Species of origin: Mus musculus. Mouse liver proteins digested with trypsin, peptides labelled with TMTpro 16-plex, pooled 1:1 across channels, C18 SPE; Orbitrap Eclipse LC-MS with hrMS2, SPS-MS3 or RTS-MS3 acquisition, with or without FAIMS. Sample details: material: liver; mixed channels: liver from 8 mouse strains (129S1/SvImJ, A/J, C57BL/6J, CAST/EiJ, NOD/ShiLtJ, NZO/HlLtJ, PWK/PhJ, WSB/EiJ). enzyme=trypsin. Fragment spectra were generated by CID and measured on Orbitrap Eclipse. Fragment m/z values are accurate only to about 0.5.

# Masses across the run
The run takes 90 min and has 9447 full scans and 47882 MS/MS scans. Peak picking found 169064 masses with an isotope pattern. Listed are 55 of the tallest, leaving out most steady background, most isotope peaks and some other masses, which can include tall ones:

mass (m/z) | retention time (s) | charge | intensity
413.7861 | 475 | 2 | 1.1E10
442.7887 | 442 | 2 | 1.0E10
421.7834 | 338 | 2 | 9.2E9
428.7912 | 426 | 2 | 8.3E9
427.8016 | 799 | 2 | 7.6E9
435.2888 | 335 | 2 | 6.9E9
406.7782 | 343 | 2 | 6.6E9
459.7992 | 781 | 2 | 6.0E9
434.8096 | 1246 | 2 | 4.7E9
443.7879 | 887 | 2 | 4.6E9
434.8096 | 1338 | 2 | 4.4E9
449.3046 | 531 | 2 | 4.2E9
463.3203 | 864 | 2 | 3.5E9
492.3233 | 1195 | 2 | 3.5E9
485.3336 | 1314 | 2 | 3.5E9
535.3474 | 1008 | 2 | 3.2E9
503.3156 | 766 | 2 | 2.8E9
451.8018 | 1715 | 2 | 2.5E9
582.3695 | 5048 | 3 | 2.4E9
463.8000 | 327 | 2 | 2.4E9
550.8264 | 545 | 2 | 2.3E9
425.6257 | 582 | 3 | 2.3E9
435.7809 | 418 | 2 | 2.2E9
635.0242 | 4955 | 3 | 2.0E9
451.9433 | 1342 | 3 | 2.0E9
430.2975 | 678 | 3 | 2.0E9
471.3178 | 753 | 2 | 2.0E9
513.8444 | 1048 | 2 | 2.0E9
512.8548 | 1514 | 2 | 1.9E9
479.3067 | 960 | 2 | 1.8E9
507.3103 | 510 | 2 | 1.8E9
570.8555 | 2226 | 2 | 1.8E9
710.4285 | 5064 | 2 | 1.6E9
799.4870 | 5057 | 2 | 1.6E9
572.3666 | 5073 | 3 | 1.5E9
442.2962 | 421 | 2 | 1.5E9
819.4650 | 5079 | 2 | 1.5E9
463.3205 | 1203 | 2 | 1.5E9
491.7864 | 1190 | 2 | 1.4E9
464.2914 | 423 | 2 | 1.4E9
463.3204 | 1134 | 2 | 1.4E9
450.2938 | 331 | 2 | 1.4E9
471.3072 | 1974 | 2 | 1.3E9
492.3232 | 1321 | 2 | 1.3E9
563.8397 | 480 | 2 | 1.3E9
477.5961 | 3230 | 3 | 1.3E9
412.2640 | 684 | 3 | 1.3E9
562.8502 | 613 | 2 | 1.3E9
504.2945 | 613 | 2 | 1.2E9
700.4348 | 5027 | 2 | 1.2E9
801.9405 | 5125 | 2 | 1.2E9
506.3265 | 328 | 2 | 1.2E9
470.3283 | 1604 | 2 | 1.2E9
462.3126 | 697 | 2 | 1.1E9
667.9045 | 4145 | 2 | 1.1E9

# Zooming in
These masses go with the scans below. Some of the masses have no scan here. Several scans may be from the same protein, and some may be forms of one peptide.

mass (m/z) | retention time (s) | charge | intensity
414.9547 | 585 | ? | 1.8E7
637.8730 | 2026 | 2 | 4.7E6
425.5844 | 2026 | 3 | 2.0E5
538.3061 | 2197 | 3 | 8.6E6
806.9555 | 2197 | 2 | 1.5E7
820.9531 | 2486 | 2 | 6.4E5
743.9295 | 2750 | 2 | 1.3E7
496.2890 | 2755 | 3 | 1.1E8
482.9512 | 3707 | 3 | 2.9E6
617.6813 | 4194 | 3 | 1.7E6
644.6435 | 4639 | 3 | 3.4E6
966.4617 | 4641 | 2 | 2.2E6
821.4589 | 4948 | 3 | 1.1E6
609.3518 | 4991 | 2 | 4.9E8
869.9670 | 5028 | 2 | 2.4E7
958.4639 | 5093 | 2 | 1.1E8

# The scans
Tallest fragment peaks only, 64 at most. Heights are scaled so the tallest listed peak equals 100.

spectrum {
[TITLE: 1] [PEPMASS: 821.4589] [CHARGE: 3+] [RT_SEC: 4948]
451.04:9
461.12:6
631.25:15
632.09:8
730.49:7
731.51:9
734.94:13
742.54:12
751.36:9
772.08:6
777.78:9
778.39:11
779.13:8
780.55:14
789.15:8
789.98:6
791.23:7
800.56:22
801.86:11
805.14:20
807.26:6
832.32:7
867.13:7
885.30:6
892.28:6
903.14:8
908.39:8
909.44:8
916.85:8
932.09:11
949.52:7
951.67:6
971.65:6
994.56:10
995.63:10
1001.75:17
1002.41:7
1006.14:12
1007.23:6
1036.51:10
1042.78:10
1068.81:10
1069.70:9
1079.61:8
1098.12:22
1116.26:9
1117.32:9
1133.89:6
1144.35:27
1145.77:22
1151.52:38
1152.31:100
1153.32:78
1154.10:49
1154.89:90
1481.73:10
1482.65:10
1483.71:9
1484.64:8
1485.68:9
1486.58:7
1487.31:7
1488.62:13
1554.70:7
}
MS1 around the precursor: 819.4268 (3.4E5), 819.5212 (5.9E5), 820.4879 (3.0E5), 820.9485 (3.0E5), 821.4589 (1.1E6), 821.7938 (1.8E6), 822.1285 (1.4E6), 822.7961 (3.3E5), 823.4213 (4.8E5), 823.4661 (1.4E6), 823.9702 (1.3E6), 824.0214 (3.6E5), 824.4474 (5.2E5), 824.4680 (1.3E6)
Identified fragments:
461.12: y4
631.25: y6 +GL
730.49: y7 +V
994.56: y9 +YT
742.54: y11 2+ +GK[TMTpro]
1554.70: y12 +A
778.39: y12 2+
892.28: y14 2+ +VE
949.52: y15 2+ +N
1006.14: y16 2+ +N
908.39: b5
1036.51: b7 +AG
734.94: b8 2+ +K[TMTpro]
867.13: b10 2+ +YT
916.85: b11 2+ +V
1001.75: b13 2+ +GL
751.36: a4
632.09: y6 iso1
Rank 1: [TMTpro]-FNNVEAGK[TMTpro]YTVGLGQTR (very strong, 99%)

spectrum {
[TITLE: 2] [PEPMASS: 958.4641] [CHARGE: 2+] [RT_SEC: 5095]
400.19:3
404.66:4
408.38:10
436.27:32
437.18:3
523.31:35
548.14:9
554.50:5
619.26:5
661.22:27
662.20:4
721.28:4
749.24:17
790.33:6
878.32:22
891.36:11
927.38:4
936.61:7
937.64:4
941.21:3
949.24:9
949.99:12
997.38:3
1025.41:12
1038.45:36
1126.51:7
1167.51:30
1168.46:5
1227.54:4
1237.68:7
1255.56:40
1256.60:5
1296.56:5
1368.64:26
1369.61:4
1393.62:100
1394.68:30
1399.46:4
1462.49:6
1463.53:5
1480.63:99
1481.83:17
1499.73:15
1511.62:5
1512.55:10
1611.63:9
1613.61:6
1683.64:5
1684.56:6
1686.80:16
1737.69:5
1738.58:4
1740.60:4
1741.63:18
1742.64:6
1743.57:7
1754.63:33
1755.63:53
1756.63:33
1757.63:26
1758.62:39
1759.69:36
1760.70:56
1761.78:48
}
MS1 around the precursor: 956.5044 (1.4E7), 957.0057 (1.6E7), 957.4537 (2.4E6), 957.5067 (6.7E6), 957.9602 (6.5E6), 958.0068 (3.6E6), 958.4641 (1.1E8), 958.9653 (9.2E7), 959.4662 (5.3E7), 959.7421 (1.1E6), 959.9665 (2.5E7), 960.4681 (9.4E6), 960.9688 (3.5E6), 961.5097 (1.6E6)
Identified fragments:
548.14: y4
661.22: y5 +I
790.33: y6 +E
891.36: y7 +T
1038.45: y8 +F
1167.51: y9 +E
1296.56: y10 +E
1393.62: y11 +P
1480.63: y12 +S
436.27: b1 +[TMTpro]-M
523.31: b2 +S
749.24: b4 +PE
878.32: b5 +E
1025.41: b6 +F
1126.51: b7 +T
1255.56: b8 +E
1368.64: b9 +I
1499.73: b10 +M
1613.61: b11 +N
1741.63: b12 +Q
400.19: y3-NH3
1237.68: b8-H2O
408.38: a1
721.28: a4
997.38: a6
1227.54: a8
949.24: p-H2O 2+
437.18: b1 iso1
662.20: y5 iso1
1168.46: y9 iso1
1256.60: b8 iso1
1369.61: b9 iso1
1394.68: y11 iso1
1742.64: b12 iso1
Rank 1: [TMTpro]-MSPEEFTEIMNQR (very strong, 99%)

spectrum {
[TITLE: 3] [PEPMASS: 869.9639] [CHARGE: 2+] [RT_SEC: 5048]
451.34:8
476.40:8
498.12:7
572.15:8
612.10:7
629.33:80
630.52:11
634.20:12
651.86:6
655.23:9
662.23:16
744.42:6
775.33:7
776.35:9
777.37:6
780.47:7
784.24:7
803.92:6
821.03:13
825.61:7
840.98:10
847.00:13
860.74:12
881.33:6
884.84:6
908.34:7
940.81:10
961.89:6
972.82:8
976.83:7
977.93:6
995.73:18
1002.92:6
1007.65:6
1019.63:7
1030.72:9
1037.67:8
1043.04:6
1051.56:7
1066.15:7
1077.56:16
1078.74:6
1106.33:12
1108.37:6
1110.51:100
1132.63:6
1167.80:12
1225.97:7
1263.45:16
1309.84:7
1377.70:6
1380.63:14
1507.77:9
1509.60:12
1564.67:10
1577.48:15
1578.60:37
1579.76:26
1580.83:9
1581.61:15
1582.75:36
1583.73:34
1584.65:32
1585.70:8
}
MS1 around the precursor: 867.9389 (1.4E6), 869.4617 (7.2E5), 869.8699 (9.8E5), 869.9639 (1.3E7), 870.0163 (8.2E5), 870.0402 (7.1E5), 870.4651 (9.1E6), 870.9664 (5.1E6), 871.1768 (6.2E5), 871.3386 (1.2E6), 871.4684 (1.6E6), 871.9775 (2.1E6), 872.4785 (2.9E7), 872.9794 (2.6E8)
Identified fragments:
629.33: y6
744.42: y7 +D
1077.56: y10 +GYL
1263.45: y11 +W
1377.70: y12 +N
476.40: b2 +[TMTpro]-GN
662.23: b3 +W
1110.51: b7
1309.84: b9 +QA
1380.63: b10 +A
1564.67: b12 +AL
634.20: a3
860.74: p-H2O 2+
630.52: y6 iso1
1078.74: y10 iso1
Rank 1: [TMTpro]-GNWGYLDQAAALR (very strong, 99%)

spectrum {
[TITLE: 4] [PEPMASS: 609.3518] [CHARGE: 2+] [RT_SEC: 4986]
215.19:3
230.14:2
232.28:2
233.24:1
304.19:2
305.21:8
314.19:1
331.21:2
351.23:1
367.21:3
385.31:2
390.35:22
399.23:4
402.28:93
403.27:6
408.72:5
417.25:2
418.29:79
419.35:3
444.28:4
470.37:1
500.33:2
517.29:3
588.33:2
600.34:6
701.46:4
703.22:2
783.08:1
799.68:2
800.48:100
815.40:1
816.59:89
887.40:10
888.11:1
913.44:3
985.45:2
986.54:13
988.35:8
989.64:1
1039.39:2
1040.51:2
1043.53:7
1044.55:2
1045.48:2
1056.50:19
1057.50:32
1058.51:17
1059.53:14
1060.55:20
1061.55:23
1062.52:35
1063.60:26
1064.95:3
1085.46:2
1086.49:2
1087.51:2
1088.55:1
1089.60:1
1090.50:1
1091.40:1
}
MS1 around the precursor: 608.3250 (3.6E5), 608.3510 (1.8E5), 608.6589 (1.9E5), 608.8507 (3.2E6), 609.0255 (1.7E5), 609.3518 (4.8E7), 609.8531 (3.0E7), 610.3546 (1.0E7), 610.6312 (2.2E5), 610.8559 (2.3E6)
Identified fragments:
331.21: y3 +VGR
402.28: y4 +A
517.29: y5 +D
800.48: y7 +PW
418.29: b1 +[TMTpro]-L
701.46: b3 +PW
816.59: b4 +D
887.40: b5 +A
986.54: b6 +V
1043.53: b7 +G
215.19: y2-NH3
390.35: a1
600.34: p-H2O 2+
403.27: y4 iso1
419.35: b1 iso1
1044.55: b7 iso1
Rank 1: [TMTpro]-LPWDAVGR (very strong, 99%)

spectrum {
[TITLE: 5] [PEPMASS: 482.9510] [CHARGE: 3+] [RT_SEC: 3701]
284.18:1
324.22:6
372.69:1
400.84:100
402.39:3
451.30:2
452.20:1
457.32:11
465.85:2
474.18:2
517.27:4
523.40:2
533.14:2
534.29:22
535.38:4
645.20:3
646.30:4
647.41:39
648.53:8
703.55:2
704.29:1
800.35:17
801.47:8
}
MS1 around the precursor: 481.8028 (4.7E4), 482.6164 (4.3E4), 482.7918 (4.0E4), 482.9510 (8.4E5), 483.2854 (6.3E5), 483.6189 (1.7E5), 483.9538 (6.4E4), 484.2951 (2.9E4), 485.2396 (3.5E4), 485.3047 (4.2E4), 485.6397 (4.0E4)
Compared with scan 4, this peptide measures about 229.14 Da heavier. Recurring here: scan 4's y4 and y7. Shifted by that mass: scan 4's b1 to 647.41 (b3 here).
Identified fragments:
402.39: y4
800.35: y7 +PWD
400.84: y7 2+
534.29: b2 +TK[TMTpro]
647.41: b3 +L
324.22: b3 2+
535.38: b2 iso1
648.53: b3 iso1
801.47: y7 iso1
Rank 1: TK[TMTpro]LPWDAVGR (very strong, 99%)

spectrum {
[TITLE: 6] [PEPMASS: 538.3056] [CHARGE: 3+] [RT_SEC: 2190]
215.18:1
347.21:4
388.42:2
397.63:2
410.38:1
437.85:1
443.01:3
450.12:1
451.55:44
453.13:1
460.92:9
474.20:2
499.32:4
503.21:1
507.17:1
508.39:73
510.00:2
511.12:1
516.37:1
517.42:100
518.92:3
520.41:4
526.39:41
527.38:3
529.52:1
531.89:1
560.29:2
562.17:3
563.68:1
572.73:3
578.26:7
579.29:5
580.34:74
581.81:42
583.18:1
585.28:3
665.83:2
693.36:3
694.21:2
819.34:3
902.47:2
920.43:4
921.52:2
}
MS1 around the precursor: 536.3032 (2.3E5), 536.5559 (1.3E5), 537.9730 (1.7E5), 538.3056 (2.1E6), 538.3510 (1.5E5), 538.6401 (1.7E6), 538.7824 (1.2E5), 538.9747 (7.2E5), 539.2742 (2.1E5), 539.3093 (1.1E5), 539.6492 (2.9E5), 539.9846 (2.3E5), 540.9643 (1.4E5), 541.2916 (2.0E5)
Identified fragments:
580.34: y2 +EK[TMTpro]
693.36: y3 +L
347.21: y3 2+
397.63: y4 2+ +T
578.26: b3 +[TMTpro]-DAS
819.34: b6 +PGS
920.43: b7 +T
517.42: b8 2+ +L
581.81: b9 2+ +E
508.39: b8-H2O 2+
572.73: b9-H2O 2+
460.92: b7 2+ or y6-H2O 2+
921.52: b7 iso1
Rank 1: [TMTpro]-DASPGSTLEK[TMTpro] (very strong, 98%)

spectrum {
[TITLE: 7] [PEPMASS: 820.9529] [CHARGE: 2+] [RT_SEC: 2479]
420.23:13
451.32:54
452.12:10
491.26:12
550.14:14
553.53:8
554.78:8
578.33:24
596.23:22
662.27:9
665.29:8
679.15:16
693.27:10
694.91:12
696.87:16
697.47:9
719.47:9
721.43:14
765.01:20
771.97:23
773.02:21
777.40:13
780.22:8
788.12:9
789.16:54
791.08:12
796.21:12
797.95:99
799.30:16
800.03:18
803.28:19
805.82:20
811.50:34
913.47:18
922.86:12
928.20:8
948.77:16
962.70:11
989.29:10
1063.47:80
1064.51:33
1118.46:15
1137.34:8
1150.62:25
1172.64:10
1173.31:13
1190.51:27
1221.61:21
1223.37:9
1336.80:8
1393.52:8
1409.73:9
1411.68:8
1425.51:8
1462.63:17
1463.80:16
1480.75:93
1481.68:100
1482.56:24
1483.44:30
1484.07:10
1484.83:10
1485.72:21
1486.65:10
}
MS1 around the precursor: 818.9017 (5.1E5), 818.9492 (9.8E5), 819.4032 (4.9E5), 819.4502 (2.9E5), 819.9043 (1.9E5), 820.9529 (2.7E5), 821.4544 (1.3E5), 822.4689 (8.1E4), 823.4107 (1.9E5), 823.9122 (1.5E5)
Identified fragments:
451.32: y1 +K[TMTpro]
1063.47: y7
1150.62: y8 +S
1221.61: y9 +A
420.23: b1 +[TMTpro]-D
491.26: b2 +A
578.33: b3 +S
1190.51: b9
777.40: y4-NH3
1172.64: b9-H2O
811.50: p-H2O 2+
1064.51: y7 iso1
Rank 1: [TMTpro]-DASPGS[Formyl]TLEK[TMTpro] (weak, 55%); else [TMTpro]-DASPGST[Formyl]LEK[TMTpro] (very weak, 30%)
The fragments leave the site open.

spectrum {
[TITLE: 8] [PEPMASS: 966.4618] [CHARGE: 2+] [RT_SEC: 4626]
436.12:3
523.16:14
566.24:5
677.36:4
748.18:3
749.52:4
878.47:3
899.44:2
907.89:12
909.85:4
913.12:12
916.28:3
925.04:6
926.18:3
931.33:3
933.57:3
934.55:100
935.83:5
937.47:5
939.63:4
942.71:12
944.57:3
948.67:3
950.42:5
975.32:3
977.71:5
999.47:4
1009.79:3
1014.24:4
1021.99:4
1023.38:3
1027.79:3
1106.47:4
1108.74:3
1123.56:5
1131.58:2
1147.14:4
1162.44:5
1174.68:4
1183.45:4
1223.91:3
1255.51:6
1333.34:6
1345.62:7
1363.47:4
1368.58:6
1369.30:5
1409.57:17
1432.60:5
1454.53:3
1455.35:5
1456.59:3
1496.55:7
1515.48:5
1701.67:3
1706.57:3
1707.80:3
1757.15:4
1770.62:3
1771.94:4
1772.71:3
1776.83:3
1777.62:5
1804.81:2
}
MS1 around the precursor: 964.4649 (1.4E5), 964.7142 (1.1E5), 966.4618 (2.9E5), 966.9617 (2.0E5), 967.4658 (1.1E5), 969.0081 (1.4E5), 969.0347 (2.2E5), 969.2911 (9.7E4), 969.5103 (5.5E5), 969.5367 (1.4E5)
Compared with scan 2, this peptide measures about 16.00 Da heavier. Recurring here: scan 2's b1, b2, b5, b8 and b9. Shifted by that mass: scan 2's y5 to 677.36, y9 to 1183.45, y11 to 1409.57, y12 to 1496.55.
Identified fragments:
677.36: y5
1183.45: y9
1409.57: y11 +PE
1496.55: y12 +S
436.12: b1 +[TMTpro]-M
523.16: b2 +S
878.47: b5 +PEE
1255.51: b8 +FTE
1368.58: b9 +I
Rank 1: [TMTpro]-MSPEEFTEIM[Oxidation]NQR (very strong, 99%)

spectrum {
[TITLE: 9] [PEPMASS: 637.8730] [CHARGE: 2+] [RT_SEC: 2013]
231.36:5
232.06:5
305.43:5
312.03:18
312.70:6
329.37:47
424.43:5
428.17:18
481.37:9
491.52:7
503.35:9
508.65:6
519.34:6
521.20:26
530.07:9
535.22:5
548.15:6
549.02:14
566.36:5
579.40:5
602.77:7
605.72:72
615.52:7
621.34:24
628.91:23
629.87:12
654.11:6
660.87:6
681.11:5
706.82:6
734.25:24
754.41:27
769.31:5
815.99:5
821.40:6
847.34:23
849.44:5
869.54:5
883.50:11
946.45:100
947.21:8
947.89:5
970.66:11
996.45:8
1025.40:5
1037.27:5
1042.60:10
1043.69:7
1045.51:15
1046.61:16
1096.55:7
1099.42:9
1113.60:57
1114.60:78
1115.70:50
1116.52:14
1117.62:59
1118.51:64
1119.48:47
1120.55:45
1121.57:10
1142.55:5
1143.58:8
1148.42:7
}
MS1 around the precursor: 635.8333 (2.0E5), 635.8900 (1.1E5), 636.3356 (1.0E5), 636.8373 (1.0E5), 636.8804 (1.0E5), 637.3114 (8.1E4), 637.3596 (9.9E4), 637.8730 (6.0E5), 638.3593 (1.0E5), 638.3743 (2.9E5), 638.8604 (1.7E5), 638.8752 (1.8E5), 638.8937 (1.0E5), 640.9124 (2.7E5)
Identified fragments:
232.06: y2 +GR
428.17: y4 +VP
754.41: y8
883.50: y9 +E
521.20: b2 +[TMTpro]-SE
734.25: b5 +GGV
847.34: b6 +L
946.45: b7 +V
628.91: p-H2O 2+
Rank 1: [TMTpro]-SEGGVLVPGR (very strong, 99%)

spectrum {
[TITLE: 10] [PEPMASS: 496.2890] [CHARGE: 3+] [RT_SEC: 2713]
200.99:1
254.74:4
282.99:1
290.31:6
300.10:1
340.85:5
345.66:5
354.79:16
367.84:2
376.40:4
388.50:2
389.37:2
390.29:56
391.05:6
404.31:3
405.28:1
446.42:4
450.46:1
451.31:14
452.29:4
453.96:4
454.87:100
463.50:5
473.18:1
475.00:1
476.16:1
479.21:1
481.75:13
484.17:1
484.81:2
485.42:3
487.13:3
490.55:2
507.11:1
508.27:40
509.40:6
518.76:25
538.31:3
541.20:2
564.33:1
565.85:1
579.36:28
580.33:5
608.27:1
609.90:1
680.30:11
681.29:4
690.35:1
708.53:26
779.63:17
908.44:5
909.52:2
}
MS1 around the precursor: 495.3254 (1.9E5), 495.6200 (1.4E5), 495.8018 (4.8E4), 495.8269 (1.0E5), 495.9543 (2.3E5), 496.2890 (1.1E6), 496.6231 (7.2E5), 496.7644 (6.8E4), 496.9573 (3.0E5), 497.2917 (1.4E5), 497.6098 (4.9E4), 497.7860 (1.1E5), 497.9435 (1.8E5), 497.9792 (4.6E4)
Compared with scan 1, the neutral mass is about 975.51 Da lighter. Shared peaks include that scan's b5. Shifted by that mass, divided by the ion's charge: that scan's y11 2+ to 254.74 (y2 2+ here), y12 to 579.36 (y3 here), y12 2+ to 290.31 (y3 2+ here), y14 2+ to 404.31 (y5 2+ here).
Identified fragments:
451.31: y1 +K[TMTpro]
508.27: y2 +G
254.74: y2 2+
579.36: y3 +A
290.31: y3 2+
708.53: y4 +E
354.79: y4 2+
404.31: y5 2+ +V
680.30: b3 +[TMTpro]-FNN
390.29: b4 2+ +V
908.44: b5 +E
454.87: b5 2+
345.66: y4-H2O 2+
538.31: a2
481.75: b6-H2O 2+ or b6-NH3 2+
518.76: b7 2+ or y7 2+
580.33: y3 iso1
681.29: b3 iso1
909.52: b5 iso1
Rank 1: [TMTpro]-FNNVEAGK[TMTpro] (very strong, 99%)

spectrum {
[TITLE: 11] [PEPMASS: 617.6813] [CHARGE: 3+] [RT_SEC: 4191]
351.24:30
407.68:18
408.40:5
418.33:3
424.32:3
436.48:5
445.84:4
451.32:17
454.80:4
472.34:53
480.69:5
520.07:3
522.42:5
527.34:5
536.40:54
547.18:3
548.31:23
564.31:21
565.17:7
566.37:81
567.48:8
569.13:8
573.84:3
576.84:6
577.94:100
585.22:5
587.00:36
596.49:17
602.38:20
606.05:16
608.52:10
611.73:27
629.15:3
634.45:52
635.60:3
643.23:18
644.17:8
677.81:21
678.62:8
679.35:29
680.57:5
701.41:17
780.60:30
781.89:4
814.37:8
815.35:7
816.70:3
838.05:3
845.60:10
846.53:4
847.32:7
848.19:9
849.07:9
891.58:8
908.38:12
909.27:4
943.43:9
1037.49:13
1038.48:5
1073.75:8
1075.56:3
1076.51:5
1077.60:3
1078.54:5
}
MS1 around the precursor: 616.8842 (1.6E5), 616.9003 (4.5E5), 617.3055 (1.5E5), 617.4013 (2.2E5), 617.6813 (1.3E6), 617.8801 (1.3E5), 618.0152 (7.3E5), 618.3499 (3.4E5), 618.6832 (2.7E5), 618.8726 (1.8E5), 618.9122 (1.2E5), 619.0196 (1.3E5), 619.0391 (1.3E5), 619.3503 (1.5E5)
Identified fragments:
451.32: y1 +K[TMTpro]
566.37: y2 +S[Formyl]
679.35: y3 +L
780.60: y4 +T
908.38: y5 +Q
454.80: y5 2+
1037.49: y6 +E
564.31: b2 +[TMTpro]-MQ
701.41: b3 +H
351.24: b3 2+
814.37: b4 +L
407.68: b4 2+
943.43: b5 +E
472.34: b5 2+
587.00: b7 2+ +QT
643.23: b8 2+ +L
548.31: y2-H2O
577.94: b7-H2O 2+
634.45: b8-H2O 2+
536.40: b6 2+ or a2
611.73: p-H2O 3+
565.17: b2 iso1
567.48: y2 iso1
909.27: y5 iso1
1038.48: y6 iso1
Rank 1: [TMTpro]-MQHLEQTLS[Formyl]K[TMTpro] (strong, 90%)

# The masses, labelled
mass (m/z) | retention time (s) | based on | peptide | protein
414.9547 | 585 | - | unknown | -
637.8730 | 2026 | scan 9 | [TMTpro]-SEGGVLVPGR | Aspg
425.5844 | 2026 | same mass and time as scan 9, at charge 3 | [TMTpro]-SEGGVLVPGR | Aspg
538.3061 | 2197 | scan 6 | [TMTpro]-DASPGSTLEK[TMTpro] | a variant or close relative of Hmgcs2
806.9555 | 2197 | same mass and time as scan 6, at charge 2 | [TMTpro]-DASPGSTLEK[TMTpro] | a variant or close relative of Hmgcs2
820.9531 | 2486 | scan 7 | [TMTpro]-DASPGS[Formyl]TLEK[TMTpro] (site uncertain) | a variant or close relative of Hmgcs2
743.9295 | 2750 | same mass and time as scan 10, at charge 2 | [TMTpro]-FNNVEAGK[TMTpro] | Hmgcs2
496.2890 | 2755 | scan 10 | [TMTpro]-FNNVEAGK[TMTpro] | Hmgcs2
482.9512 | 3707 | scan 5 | TK[TMTpro]LPWDAVGR | Hmgcs2
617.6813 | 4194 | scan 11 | [TMTpro]-MQHLEQTLS[Formyl]K[TMTpro] | Serpina1a (or a close relative)
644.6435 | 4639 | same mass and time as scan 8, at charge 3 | [TMTpro]-MSPEEFTEIM[Oxidation]NQR | Hmgcs2
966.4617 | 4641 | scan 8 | [TMTpro]-MSPEEFTEIM[Oxidation]NQR | Hmgcs2
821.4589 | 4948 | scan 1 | [TMTpro]-FNNVEAGK[TMTpro]YTVGLGQTR | Hmgcs2
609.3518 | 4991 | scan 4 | [TMTpro]-LPWDAVGR | Hmgcs2
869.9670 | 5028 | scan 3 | [TMTpro]-GNWGYLDQAAALR | Ces2c
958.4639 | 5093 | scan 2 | [TMTpro]-MSPEEFTEIMNQR | Hmgcs2

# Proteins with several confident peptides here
- Scans 1, 2, 4, 5, 6, 7, 8 and 10: 6 peptides of Hydroxymethylglutaryl-CoA synthase, mitochondrial (Hmgcs2, P54869) or of its close relatives.